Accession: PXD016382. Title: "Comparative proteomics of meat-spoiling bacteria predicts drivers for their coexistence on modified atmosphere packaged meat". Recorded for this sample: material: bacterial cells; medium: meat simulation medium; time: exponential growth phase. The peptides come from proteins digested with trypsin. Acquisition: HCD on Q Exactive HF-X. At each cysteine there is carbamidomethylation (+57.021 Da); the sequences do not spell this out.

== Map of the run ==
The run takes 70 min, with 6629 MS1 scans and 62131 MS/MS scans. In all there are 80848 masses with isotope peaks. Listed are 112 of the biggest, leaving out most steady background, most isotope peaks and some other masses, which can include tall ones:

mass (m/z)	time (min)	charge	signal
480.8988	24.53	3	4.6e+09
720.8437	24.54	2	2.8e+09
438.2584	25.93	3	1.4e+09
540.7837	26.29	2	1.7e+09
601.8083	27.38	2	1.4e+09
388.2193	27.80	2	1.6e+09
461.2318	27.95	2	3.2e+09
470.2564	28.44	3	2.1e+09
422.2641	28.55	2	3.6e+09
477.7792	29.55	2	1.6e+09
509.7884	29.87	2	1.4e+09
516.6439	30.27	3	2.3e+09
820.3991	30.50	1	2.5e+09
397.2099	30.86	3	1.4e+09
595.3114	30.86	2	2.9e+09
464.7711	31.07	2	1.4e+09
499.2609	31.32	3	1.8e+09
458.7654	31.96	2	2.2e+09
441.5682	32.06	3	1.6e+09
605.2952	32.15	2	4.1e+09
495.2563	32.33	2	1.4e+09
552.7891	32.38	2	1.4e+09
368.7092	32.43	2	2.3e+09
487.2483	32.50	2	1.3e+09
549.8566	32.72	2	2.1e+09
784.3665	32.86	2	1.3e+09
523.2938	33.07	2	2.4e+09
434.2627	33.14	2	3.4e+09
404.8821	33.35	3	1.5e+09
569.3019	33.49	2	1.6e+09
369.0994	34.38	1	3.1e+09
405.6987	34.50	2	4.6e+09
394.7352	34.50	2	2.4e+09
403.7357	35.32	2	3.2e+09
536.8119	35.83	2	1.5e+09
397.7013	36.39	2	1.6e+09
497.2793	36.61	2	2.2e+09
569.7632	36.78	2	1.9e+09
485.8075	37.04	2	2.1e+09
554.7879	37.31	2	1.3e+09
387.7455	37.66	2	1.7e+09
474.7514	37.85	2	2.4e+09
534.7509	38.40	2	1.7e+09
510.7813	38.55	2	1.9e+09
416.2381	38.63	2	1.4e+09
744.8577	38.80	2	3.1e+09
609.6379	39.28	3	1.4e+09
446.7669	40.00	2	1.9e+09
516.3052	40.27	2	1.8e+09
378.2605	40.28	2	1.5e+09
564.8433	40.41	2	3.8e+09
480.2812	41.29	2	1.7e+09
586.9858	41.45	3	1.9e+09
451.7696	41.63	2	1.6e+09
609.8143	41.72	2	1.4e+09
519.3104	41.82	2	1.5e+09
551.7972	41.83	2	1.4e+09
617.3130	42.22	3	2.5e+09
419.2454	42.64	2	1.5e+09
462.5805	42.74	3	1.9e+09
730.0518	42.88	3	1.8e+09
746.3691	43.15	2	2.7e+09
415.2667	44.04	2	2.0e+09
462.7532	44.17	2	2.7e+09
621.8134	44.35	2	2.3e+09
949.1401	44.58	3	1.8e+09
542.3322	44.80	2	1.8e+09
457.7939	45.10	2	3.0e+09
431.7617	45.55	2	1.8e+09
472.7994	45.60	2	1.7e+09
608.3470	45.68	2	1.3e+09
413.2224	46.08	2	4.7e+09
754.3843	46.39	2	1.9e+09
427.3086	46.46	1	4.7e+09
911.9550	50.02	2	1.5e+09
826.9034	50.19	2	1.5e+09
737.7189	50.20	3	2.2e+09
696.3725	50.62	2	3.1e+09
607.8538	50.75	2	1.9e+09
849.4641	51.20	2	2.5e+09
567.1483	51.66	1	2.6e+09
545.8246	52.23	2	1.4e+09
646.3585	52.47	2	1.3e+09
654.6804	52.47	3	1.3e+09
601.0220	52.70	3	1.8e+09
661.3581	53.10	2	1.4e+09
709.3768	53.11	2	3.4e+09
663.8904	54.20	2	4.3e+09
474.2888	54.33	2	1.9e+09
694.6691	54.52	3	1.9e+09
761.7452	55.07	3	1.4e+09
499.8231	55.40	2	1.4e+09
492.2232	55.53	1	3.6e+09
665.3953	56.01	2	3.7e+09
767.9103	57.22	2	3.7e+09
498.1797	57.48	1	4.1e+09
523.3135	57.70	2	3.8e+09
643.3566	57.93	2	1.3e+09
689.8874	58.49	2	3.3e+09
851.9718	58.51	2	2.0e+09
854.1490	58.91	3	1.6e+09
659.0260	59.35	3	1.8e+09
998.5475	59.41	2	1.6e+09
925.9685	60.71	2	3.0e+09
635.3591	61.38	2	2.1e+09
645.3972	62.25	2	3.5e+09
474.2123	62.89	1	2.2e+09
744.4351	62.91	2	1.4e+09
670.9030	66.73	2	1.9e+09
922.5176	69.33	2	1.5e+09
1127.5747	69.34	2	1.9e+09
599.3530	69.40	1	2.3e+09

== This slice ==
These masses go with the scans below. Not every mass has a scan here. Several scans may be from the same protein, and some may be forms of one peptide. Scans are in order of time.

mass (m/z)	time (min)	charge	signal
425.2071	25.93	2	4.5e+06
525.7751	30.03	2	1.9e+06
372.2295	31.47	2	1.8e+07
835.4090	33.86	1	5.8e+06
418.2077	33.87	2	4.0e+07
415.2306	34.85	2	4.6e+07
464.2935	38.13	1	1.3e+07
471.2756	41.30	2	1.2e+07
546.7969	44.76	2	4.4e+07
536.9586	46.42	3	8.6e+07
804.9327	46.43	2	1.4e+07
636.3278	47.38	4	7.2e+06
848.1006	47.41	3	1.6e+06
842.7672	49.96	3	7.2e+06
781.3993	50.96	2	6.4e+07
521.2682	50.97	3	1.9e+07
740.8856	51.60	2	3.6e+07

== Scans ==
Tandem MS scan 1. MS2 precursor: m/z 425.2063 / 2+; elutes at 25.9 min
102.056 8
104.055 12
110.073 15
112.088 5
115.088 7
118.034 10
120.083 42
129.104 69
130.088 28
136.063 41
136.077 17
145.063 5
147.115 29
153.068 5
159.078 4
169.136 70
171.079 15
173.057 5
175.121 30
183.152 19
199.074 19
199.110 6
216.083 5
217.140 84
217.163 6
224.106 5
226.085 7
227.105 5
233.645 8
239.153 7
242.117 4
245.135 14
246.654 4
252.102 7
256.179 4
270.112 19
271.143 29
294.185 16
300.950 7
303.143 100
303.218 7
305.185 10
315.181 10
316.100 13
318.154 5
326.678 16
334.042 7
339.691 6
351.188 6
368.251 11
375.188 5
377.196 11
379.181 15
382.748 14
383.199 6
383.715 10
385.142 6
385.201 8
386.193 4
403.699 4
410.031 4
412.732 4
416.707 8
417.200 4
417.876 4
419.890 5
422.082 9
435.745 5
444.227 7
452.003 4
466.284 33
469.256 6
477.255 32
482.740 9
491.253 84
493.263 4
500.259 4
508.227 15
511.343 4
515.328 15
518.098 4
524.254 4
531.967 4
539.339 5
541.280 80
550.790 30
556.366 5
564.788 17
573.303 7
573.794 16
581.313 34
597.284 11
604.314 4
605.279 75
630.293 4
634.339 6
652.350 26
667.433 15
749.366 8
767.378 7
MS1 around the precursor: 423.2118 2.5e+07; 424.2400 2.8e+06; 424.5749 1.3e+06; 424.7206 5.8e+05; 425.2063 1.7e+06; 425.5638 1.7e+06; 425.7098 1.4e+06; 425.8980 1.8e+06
Annotation: y1 at 175.12, y3 at 379.18, y4 at 508.23, y5 at 605.28, y5²⁺ at 303.14, b2 at 245.14, y3-CH4SO at 315.18, y4-CH4SO at 444.23, y5-CH4SO at 541.28, y5-CH4SO²⁺ at 271.14, a2 at 217.14, Imm-E at 102.06, Imm-M at 104.06, Imm-R-NH3 at 112.09
Peptide call: IMPEGM[Oxidation]R
Match confidence: 0.90

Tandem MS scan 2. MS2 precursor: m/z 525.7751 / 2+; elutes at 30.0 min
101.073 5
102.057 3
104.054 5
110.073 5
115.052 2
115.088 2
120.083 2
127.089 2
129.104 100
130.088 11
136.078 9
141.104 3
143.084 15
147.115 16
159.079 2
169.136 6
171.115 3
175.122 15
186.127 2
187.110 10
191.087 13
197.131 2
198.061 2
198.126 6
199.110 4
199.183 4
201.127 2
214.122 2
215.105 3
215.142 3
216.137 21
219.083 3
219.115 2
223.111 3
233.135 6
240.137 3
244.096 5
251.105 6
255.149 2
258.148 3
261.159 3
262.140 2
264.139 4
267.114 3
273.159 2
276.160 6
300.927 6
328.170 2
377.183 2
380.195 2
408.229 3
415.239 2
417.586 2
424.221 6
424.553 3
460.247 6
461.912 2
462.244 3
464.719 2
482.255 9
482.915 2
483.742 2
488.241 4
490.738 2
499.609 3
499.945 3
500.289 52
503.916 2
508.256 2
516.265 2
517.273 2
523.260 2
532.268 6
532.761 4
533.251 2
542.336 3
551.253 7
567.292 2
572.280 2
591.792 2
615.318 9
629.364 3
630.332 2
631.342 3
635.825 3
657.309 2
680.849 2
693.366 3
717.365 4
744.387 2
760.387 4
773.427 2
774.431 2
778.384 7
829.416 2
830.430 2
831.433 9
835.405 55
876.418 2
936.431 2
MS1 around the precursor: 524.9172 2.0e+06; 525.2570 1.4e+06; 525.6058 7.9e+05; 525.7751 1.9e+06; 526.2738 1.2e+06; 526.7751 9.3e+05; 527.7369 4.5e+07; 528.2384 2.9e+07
Annotation: y1 at 175.12, y4 at 500.29, y5 at 615.32, y6 at 778.38, y7 at 835.41, y8²⁺ at 482.26, b2 at 216.14, b3 at 273.16, b5 at 551.25, b8 at 876.42, b2-H2O at 198.13, b2-NH3 at 199.11, b3-H2O at 255.15, a5 at 523.26, Imm-Y at 136.08
Peptide call: SKGYDPIDR
Match confidence: 0.90

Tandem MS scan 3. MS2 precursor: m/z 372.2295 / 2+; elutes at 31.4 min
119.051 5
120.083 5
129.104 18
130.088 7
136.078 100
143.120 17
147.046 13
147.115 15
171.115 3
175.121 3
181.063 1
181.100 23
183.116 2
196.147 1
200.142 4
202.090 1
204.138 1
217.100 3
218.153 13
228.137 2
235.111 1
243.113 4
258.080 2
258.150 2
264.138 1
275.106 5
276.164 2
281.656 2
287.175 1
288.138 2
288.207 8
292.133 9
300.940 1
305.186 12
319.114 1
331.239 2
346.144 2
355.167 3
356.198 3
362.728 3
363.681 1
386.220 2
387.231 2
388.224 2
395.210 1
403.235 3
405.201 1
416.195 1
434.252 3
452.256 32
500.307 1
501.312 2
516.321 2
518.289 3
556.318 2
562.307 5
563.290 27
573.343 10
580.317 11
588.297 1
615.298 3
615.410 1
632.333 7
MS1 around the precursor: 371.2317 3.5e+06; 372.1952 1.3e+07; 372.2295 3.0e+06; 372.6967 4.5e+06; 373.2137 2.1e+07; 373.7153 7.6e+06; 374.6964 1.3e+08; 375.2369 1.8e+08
Annotation: y1 at 147.12, y2 at 218.15, y3 at 331.24, y5 at 573.34, y5²⁺ at 287.18, b2 at 171.12, y1-H2O at 129.10, y1-NH3 at 130.09, y2-H2O at 200.14, y5-NH3 at 556.32, b4-H2O at 395.21, b6-NH3 at 580.32, a2 at 143.12
Peptide call: GLNQLAK
Match confidence: 0.30

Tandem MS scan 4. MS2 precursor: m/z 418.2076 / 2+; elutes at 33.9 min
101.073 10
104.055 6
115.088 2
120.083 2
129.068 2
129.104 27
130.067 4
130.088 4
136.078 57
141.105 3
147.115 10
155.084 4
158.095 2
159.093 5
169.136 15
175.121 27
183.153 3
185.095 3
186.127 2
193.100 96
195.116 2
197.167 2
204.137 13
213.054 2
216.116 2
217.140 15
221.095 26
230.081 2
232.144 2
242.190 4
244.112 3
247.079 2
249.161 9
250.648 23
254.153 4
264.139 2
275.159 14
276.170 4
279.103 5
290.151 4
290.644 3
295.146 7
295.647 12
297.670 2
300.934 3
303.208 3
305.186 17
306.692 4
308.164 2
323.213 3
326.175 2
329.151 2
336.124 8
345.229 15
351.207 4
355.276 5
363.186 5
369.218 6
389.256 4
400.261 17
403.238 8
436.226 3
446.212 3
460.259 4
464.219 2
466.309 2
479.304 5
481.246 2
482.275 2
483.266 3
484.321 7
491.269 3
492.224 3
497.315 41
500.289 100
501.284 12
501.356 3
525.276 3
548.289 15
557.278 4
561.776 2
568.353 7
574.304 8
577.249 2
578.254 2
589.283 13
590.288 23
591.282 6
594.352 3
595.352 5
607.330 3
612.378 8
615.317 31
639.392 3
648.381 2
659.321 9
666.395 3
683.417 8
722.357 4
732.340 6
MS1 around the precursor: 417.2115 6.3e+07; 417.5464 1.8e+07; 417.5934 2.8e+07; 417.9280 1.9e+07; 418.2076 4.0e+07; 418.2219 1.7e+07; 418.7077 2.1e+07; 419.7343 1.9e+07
Compared with scan 2, the neutral mass is about 215.13 Da lighter. The peaks in common include scan 2's y1, y4 and y5. Moved by the same mass: that scan's b5 to 336.12 (b3 here).
Annotation: y1 at 175.12, y2 at 290.15, y3 at 403.24, y4 at 500.29, y4²⁺ at 250.65, y5 at 615.32, y5²⁺ at 308.16, b2 at 221.10, b3 at 336.12, y1-NH3 at 158.10, y4-H2O at 482.28, y4-NH3 at 483.27, a2 at 193.10, YD internal at 279.10, DPI internal at 326.18, Imm-Y at 136.08
Peptide call: GYDPIDR
Match confidence: 0.95
Likely interfering peptide: KLIEQAAPPGVK, charge 3, m/z 417.59; its peaks: y1 at 147.12, b2 at 242.19, y3 at 303.21, b3 at 355.28, y4 at 400.26, b4 at 484.32, y5 at 497.32, y6 at 568.35, b5 at 612.38, y7 at 639.39, b6 at 683.42

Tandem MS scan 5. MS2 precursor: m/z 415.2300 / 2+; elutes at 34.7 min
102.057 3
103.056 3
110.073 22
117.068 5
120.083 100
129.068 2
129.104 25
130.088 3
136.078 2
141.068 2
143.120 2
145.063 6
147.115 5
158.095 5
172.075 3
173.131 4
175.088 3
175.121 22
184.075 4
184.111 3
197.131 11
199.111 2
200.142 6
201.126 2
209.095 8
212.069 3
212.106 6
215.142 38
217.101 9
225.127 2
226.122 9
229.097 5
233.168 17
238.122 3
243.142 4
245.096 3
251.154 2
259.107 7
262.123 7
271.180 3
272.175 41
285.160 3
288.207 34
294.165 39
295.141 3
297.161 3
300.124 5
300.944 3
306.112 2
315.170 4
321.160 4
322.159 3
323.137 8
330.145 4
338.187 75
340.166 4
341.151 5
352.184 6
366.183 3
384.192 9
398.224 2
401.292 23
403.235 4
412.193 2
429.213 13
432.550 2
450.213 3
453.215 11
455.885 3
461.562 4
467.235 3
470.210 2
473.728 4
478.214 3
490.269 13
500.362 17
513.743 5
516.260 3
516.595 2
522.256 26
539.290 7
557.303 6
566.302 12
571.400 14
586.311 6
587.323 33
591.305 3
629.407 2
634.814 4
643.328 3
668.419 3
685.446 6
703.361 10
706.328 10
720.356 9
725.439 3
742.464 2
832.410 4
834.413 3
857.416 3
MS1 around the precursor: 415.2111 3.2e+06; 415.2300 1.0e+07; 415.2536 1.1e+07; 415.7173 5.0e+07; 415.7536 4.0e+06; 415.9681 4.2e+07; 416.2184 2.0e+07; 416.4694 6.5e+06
Annotation: y1 at 175.12, y2 at 288.21, y3 at 403.24, y4 at 490.27, y5 at 587.32, y5²⁺ at 294.17, y1-NH3 at 158.10, y2-NH3 at 271.18, y5-H2O²⁺ at 285.16, b2-H2O at 225.13, a1 at 102.06, a2 at 215.14, PSD internal at 300.12
Peptide call: ELPSDIR
Match confidence: 0.85
Likely interfering peptide: LFNNKPNEHLDYR, charge 4, m/z 415.72; its peaks: y2 at 338.19, y3 at 453.22, y4 at 566.30, y5 at 703.36, y6 at 832.41

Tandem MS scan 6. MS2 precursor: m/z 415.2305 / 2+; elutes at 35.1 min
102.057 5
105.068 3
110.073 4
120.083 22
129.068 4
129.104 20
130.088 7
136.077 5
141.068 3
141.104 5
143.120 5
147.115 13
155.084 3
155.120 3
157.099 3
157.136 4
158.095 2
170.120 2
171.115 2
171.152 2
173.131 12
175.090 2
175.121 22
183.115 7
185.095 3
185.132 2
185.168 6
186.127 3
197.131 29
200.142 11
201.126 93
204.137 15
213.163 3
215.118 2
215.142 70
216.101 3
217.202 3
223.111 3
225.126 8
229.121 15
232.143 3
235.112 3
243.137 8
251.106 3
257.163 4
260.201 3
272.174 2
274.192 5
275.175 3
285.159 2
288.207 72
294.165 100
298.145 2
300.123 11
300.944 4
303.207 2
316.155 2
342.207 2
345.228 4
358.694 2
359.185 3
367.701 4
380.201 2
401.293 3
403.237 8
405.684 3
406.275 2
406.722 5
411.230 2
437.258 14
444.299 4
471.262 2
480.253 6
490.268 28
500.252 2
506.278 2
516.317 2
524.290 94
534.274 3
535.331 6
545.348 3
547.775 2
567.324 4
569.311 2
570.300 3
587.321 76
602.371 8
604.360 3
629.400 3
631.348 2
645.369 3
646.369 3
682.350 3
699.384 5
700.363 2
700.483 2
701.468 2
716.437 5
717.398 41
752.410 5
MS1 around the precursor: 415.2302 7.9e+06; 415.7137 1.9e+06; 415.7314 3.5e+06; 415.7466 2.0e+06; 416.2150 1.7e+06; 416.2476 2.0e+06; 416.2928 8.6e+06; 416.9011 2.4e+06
The same precursor as scan 5 and at about the same time. Recurring here: that scan's y1, y2, y3, y4, y5 and y5²⁺.
Annotation: y1 at 175.12, y2 at 288.21, y3 at 403.24, y4 at 490.27, y5 at 587.32, y5²⁺ at 294.17, b2 at 243.14, y1-NH3 at 158.10, y5-H2O at 569.31, y5-NH3 at 570.30, y5-H2O²⁺ at 285.16, b2-H2O at 225.13, a1 at 102.06, a2 at 215.14, SDI-H2O internal at 298.15, PSD internal at 300.12, SDI internal at 316.16
Peptide call: ELPSDIR
Match confidence: 0.75

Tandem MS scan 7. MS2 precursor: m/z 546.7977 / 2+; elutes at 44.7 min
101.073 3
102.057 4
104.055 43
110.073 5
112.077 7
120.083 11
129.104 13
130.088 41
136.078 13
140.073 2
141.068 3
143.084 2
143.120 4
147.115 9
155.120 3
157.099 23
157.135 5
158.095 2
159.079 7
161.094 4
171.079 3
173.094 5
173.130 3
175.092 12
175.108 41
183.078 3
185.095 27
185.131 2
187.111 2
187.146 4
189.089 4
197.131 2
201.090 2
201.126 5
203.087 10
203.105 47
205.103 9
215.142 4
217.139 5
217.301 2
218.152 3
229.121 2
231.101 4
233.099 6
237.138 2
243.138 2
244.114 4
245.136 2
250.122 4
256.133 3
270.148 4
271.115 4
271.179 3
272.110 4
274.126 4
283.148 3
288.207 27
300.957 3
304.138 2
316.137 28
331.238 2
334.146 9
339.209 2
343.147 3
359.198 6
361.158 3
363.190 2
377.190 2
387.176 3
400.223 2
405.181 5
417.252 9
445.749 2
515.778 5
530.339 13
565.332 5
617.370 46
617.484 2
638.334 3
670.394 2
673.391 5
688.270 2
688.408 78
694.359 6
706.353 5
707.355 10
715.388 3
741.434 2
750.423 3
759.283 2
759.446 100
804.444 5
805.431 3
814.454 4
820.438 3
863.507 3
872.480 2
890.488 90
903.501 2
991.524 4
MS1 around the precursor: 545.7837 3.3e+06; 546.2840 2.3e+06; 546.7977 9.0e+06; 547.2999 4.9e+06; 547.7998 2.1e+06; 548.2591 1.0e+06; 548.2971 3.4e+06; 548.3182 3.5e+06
Annotation: y2 at 288.21, y3 at 417.25, y4 at 530.34, y5 at 617.37, y6 at 688.41, y7 at 759.45, y8 at 890.49, y8²⁺ at 445.75, b2 at 203.11, b3 at 334.15, b4 at 405.18, y1-NH3 at 158.10, y2-NH3 at 271.18, y3-NH3 at 400.22, y6-H2O at 670.39, y7-H2O at 741.43, y8-H2O at 872.48, b2-H2O at 185.10, b3-H2O at 316.14, b4-H2O at 387.18, a2 at 175.11, a4 at 377.19, AS-H2O internal at 141.07, AA internal at 143.08, AS internal at 159.08, SL-CO internal at 173.13, MA-CO internal at 175.09, SL internal at 201.13, MA internal at 203.09, TM-CO internal at 205.10, LE-CO internal at 215.14, TM internal at 233.10, LE internal at 243.14, MAA internal at 274.13, TMA internal at 304.14, MAAS internal at 361.16, Imm-E at 102.06, Imm-M at 104.06
Peptide call: TTMAASLELR
Match confidence: 0.99

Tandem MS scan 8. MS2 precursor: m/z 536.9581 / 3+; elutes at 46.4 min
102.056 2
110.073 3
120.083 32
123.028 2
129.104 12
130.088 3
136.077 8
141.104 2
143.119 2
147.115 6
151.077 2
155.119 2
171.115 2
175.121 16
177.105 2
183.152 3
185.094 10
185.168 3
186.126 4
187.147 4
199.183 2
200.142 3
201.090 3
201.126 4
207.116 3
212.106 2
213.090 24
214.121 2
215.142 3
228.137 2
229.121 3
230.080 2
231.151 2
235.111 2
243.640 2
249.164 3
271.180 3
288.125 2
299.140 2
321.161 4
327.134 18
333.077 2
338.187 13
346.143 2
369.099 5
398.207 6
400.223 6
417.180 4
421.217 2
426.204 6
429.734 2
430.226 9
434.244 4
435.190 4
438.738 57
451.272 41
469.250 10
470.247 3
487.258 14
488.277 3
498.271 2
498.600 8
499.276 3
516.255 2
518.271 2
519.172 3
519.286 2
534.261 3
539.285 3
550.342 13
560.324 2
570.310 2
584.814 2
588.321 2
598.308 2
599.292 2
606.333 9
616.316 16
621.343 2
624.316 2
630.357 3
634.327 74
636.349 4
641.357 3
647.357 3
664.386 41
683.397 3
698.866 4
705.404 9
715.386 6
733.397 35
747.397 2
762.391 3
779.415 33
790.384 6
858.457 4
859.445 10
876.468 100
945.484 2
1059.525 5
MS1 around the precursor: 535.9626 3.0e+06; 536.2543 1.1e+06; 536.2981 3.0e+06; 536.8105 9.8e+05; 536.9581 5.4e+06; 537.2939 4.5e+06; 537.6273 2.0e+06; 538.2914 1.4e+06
Annotation: y1 at 175.12, y2 at 338.19, y3 at 451.27, y4 at 550.34, y5 at 664.39, y6 at 779.42, y7 at 876.47, y7²⁺ at 438.74, y8²⁺ at 488.28, b2 at 200.14, b3 at 271.18, b4 at 400.22, b5 at 487.26, b6 at 634.33, b7 at 733.40, b9 at 945.48, b10 at 1059.53, b12²⁺ at 636.35, y2-NH3 at 321.16, y3-NH3 at 434.24, y5-NH3 at 647.36, y6-NH3 at 762.39, y7-H2O at 858.46, y7-NH3 at 859.45, y7-H2O²⁺ at 429.73, y7-NH3²⁺ at 430.23, b5-H2O at 469.25, b6-H2O at 616.32, b7-H2O at 715.39, a6 at 606.33, a7 at 705.40, PD-CO internal at 185.09, NV-CO internal at 186.13, AE internal at 201.09, SF-CO internal at 207.12, PD internal at 213.09, NV internal at 214.12, DN internal at 230.08, SF internal at 235.11, AES internal at 288.13, PDN internal at 327.13, VPDN internal at 426.20, AESF internal at 435.19, PDNVL internal at 539.29, Imm-E at 102.06, Imm-F at 120.08, Imm-Y at 136.08
Peptide call: KAAESFVPDNVLYR
Match confidence: 0.99

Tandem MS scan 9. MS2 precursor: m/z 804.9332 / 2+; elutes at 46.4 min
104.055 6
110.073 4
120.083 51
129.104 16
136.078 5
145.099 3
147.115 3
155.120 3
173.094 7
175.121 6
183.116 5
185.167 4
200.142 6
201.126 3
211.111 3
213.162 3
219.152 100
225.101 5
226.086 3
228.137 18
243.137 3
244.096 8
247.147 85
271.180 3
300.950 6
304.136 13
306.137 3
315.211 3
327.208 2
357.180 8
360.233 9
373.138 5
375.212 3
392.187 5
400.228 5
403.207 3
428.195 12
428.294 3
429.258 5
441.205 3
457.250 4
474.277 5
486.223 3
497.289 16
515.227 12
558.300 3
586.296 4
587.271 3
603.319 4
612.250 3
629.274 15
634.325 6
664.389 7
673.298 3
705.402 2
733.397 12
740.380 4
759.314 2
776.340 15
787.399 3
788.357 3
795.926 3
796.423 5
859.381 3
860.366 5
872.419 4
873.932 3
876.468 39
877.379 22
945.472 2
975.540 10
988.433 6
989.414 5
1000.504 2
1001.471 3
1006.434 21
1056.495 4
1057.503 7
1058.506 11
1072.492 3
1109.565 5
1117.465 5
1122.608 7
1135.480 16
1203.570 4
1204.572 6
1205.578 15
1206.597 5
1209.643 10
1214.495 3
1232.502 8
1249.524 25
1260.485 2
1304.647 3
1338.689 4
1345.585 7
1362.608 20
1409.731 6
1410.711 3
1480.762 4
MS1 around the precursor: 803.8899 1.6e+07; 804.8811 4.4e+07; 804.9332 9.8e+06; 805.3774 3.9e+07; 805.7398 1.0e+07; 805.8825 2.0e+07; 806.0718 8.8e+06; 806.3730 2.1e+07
The same neutral mass as scan 8, at another charge and at about the same time. Shared peaks include scan 8's b3, b4, b6, b7, b9, y1, y5 and y7.
Annotation: y1 at 175.12, y5 at 664.39, y7 at 876.47, y8 at 975.54, y9 at 1122.61, y10 at 1209.64, y11 at 1338.69, y12 at 1409.73, y13 at 1480.76, b2 at 200.14, b3 at 271.18, b4 at 400.23, b6 at 634.33, b7 at 733.40, b9 at 945.47, b2-NH3 at 183.12, a7 at 705.40, precursor-H2O²⁺ at 795.93, precursor-NH3²⁺ at 796.42, NVL internal at 327.21, Imm-F at 120.08, Imm-Y at 136.08
Peptide call: KAAESFVPDNVLYR
Match confidence: 0.99
Likely interfering peptide: TAMVFGQMNEPPGAR, charge 2, m/z 803.39; its peaks: b2 at 173.09, b3 at 304.14, b4 at 403.21, y5 at 497.29, y7 at 740.38, y11 at 1203.57

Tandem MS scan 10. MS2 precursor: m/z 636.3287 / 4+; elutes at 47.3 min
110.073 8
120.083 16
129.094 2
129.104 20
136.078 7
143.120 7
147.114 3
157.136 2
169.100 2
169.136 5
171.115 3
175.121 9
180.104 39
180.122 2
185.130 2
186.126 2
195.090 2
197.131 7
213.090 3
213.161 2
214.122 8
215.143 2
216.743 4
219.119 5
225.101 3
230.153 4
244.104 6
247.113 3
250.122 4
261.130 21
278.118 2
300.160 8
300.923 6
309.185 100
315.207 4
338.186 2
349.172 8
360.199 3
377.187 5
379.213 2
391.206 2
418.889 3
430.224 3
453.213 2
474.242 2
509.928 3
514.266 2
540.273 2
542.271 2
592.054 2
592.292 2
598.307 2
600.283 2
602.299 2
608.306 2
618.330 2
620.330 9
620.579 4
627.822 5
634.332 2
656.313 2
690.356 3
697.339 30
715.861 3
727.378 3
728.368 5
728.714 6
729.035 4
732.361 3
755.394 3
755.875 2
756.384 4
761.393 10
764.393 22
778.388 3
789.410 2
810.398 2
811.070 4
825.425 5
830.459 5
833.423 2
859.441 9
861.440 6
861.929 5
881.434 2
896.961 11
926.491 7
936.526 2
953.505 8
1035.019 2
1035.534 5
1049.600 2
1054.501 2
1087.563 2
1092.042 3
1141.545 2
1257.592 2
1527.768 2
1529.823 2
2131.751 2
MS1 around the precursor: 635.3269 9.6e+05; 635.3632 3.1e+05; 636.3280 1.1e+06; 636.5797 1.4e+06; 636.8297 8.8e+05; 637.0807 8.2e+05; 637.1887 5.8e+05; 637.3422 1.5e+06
Annotation: y1 at 175.12, y3 at 453.21, y4 at 600.28, y5 at 697.34, y5²⁺ at 349.17, y6 at 825.43, y7 at 926.49, y10²⁺ at 634.33, y11²⁺ at 715.86, y12 at 1527.77, y12²⁺ at 764.39, y12³⁺ at 509.93, y14²⁺ at 861.44, y15²⁺ at 896.96, y15³⁺ at 598.31, y16²⁺ at 953.51, y17²⁺ at 1035.02, y17³⁺ at 690.36, y18²⁺ at 1092.04, y18³⁺ at 728.37, y19³⁺ at 761.39, y20³⁺ at 810.40, b2 at 261.13, b3 at 360.20, b4 at 474.24, b15²⁺ at 859.44, y12-H2O²⁺ at 755.39, y12-NH3²⁺ at 755.88, b2-CH4SO at 197.13, precursor-CH4SO⁴⁺ at 620.33, VNY internal at 377.19, LAGH internal at 379.21, PYQNV internal at 602.30, Imm-H at 110.07, Imm-F at 120.08, Imm-Y at 136.08, precursor-CH4SO⁴⁺ isotope at 620.58
Peptide call: LM[Oxidation]VNYLAGHPYQNVTKPFYDR
Match confidence: 0.99

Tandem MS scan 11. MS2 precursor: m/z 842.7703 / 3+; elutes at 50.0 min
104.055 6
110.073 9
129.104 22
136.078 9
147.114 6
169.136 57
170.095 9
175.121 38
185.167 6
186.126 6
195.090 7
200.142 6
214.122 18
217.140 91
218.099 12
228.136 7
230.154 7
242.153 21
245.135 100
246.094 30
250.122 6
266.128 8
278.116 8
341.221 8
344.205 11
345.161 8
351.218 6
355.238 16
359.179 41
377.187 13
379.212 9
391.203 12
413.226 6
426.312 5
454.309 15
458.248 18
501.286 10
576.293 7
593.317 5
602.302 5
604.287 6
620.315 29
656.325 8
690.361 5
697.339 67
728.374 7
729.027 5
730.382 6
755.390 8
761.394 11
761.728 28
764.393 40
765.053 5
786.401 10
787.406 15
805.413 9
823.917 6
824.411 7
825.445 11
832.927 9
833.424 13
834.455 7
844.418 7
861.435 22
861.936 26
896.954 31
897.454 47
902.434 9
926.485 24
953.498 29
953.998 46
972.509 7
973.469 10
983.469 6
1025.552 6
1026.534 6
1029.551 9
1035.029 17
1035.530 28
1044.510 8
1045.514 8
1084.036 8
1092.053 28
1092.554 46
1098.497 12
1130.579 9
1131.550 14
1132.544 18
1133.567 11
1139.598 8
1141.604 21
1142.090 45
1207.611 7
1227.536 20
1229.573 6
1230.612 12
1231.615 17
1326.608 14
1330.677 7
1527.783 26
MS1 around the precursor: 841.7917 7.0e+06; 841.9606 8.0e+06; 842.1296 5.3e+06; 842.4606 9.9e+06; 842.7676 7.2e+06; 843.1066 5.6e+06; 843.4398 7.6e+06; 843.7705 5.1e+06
Against scan 10, the neutral mass is about 16.00 Da lighter. The peaks in common include that scan's y12²⁺, y14²⁺, y15²⁺, y16²⁺, y17²⁺, y18²⁺, y18³⁺ and y19³⁺. Moved by the same mass: that scan's b2 to 245.14, b3 to 344.21, b4 to 458.25.
Annotation: y1 at 175.12, y5 at 697.34, y6²⁺ at 413.23, y7 at 926.49, y8 at 1025.55, y9 at 1139.60, y12 at 1527.78, y12²⁺ at 764.39, y13²⁺ at 832.93, y14²⁺ at 861.44, y15²⁺ at 896.95, y16²⁺ at 953.50, y17²⁺ at 1035.03, y18²⁺ at 1092.05, y18³⁺ at 728.37, y19³⁺ at 761.39, b2 at 245.14, b3 at 344.21, b4 at 458.25, y12-H2O²⁺ at 755.39, y13-H2O²⁺ at 823.92, y13-NH3²⁺ at 824.41, b5-NH3 at 604.29, a2 at 217.14, VN-CO internal at 186.13, GH internal at 195.09, VN internal at 214.12, TK internal at 230.15, LAG internal at 242.15, NY-CO internal at 250.12, AGH internal at 266.13, NY internal at 278.12, MVN internal at 345.16, VNY internal at 377.19, LAGH internal at 379.21, NYL internal at 391.20, PYQNV internal at 602.30, Imm-M at 104.06, Imm-H at 110.07, Imm-Y at 136.08, y19³⁺ isotope at 761.73, y13²⁺ isotope at 833.42, y14²⁺ isotope at 861.94, y15²⁺ isotope at 897.45, y16²⁺ isotope at 954.00, y17²⁺ isotope at 1035.53, y18²⁺ isotope at 1092.55
Peptide call: LMVNYLAGHPYQNVTKPFYDR
Match confidence: 0.99

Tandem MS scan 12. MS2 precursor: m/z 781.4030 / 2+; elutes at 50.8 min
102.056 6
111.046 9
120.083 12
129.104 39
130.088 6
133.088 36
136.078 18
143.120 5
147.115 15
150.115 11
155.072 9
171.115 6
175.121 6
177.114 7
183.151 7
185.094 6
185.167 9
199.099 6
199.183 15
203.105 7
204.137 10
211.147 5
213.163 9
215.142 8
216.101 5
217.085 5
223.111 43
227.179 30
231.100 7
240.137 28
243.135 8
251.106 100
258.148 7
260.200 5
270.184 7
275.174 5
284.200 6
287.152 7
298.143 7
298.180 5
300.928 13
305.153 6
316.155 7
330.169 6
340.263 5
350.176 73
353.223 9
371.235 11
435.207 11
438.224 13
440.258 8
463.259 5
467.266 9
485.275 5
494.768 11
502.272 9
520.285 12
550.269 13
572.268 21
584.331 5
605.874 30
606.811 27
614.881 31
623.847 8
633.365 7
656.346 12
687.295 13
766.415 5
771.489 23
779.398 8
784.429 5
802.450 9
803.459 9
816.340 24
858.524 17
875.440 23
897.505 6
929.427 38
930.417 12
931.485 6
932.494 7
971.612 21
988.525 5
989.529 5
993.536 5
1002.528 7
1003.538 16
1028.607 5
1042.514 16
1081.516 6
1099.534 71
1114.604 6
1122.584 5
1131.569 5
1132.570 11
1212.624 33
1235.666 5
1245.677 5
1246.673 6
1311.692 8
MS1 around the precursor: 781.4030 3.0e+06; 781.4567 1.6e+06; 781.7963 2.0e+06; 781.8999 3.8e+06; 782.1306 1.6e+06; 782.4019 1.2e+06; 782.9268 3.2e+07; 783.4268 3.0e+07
Annotation: y1 at 147.12, y2 at 204.14, y3 at 275.17, y4 at 435.21, y5 at 572.27, y6 at 687.30, y7 at 816.34, y8 at 929.43, y9 at 1042.51, y10 at 1099.53, y10²⁺ at 550.27, y11 at 1212.62, y11²⁺ at 606.81, y12 at 1311.69, y12²⁺ at 656.35, b2 at 251.11, b3 at 350.18, b4 at 463.26, b5 at 520.29, b6 at 633.37, y1-H2O at 129.10, y1-NH3 at 130.09, y3-NH3 at 258.15, y10-H2O at 1081.52, b5-H2O at 502.27, a2 at 223.11, LG-CO internal at 143.12, LG internal at 171.12, VL-CO internal at 185.17, LL-CO internal at 199.18, VL internal at 213.16, LE-CO internal at 215.14, LL internal at 227.18, LE internal at 243.14, VLG internal at 270.18, LGL internal at 284.20, Imm-E at 102.06, Imm-Y at 136.08
Peptide call: SYVLGLLEDHCAGK
Match confidence: 0.90

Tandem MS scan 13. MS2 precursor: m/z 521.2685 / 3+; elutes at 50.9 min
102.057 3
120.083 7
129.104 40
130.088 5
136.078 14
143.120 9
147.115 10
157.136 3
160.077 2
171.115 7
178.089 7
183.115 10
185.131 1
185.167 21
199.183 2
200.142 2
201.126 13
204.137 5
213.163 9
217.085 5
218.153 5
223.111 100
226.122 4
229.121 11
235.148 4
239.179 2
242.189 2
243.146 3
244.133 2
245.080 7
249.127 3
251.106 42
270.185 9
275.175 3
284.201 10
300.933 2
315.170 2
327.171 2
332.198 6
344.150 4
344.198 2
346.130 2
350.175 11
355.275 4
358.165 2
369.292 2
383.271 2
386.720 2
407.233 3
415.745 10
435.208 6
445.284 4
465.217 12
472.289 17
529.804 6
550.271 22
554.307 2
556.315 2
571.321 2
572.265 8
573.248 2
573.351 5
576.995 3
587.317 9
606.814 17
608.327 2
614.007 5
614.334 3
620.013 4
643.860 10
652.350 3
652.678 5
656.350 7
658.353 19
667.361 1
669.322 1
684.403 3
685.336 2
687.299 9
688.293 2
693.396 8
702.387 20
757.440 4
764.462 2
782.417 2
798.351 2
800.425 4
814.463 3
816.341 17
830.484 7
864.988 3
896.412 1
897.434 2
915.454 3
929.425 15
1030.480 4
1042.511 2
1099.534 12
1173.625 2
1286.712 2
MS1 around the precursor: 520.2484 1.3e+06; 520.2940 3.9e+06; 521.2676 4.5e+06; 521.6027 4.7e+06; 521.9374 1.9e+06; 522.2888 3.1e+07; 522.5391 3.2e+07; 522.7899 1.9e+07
Same neutral mass as scan 12, at another charge and at about the same time. Recurring here: scan 12's y6, y7, y8, y9, y10, y10²⁺, y11²⁺ and y12²⁺.
Annotation: y1 at 147.12, y2 at 204.14, y3 at 275.18, y4 at 435.21, y5 at 572.27, y6 at 687.30, y6²⁺ at 344.15, y7 at 816.34, y8 at 929.43, y8²⁺ at 465.22, y9 at 1042.51, y10 at 1099.53, y10²⁺ at 550.27, y11²⁺ at 606.81, y12²⁺ at 656.35, b2 at 251.11, b3 at 350.18, y1-H2O at 129.10, y1-NH3 at 130.09, a2 at 223.11, LG-CO internal at 143.12, LG internal at 171.12, VL-CO internal at 185.17, VL internal at 213.16, ED-CO internal at 217.09, ED internal at 245.08, VLG internal at 270.19, LGL internal at 284.20, LED internal at 358.17, VLGL internal at 383.27, Imm-E at 102.06, Imm-Y at 136.08
Peptide call: SYVLGLLEDHCAGK
Match confidence: 0.99

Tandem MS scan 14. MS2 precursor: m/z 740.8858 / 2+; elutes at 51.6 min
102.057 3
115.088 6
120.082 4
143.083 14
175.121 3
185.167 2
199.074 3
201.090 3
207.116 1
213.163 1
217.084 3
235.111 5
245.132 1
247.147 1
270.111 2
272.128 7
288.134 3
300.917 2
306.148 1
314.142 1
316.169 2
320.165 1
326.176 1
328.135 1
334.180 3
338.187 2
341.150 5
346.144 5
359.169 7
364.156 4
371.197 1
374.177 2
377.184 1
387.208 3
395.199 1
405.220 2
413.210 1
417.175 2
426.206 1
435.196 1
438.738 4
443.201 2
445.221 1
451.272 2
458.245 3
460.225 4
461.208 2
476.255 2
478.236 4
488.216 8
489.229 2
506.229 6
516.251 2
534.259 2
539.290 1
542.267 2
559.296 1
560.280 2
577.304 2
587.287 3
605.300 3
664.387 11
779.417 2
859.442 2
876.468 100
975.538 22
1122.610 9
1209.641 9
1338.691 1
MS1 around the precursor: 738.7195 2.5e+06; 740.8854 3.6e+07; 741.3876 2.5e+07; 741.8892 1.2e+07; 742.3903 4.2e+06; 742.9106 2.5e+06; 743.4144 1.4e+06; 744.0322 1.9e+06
Relative to scan 9, this peptide measures about 128.09 Da lighter. Recurring here: that scan's y1, y5, y7, y8, y9, y10 and y11. Moved by the same mass: scan 9's b3 to 143.08 (b2 here), b4 to 272.13 (b3 here), b6 to 506.23 (b5 here), b7 to 605.30 (b6 here).
Annotation: y1 at 175.12, y2 at 338.19, y3 at 451.27, y5 at 664.39, y6 at 779.42, y7 at 876.47, y7²⁺ at 438.74, y8 at 975.54, y9 at 1122.61, y10 at 1209.64, y11 at 1338.69, b2 at 143.08, b3 at 272.13, b5 at 506.23, b6 at 605.30, y7-NH3 at 859.44, b4-H2O at 341.15, b5-H2O at 488.22, b6-H2O at 587.29, a2 at 115.09, a5 at 478.24, a6 at 577.30, VL-CO internal at 185.17, ES-H2O internal at 199.07, AE internal at 201.09, SF-CO internal at 207.12, VL internal at 213.16, ES internal at 217.08, SF internal at 235.11, FV internal at 247.15, SFV-H2O internal at 316.17, SFV internal at 334.18, ESF-H2O internal at 346.14, ESF internal at 364.16, VPDN internal at 426.21, AESF internal at 435.20, PDNVL internal at 539.29, Imm-E at 102.06, Imm-F at 120.08
Peptide call: AAESFVPDNVLYR
Match confidence: 0.99

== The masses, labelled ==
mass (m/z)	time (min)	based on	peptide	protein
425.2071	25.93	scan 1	IMPEGM[Oxidation]R	asnB
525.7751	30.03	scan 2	SKGYDPIDR	asnB
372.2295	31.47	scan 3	GLNQLAK (only a guess)	asnB, if the peptide is right
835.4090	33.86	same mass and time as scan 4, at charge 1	GYDPIDR	asnB
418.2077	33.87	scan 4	GYDPIDR	asnB
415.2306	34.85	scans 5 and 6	ELPSDIR	asnB
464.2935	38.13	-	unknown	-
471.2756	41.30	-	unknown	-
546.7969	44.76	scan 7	TTMAASLELR	asnB
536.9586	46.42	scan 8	KAAESFVPDNVLYR	asnB
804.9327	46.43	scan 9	KAAESFVPDNVLYR	asnB
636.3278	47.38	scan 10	LM[Oxidation]VNYLAGHPYQNVTKPFYDR	asnB
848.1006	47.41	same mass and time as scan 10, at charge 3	LM[Oxidation]VNYLAGHPYQNVTKPFYDR	asnB
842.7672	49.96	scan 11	LMVNYLAGHPYQNVTKPFYDR	asnB
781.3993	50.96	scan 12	SYVLGLLEDHCAGK	asnB
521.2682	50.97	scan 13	SYVLGLLEDHCAGK	asnB
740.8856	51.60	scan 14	AAESFVPDNVLYR	asnB

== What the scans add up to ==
- Scans 1, 2, 4, 5, 7, 8, 9, 10, 11, 12, 13 and 14: 9 peptides of asparagine synthase (glutamine-hydrolyzing) (asnB, A0AAW9JPU1). These scans cover residues 402-408, 439-468, 489-498, 512-518, 530-543 and 580-593 of its 631 residues. Scans 3 and 6 may belong here too.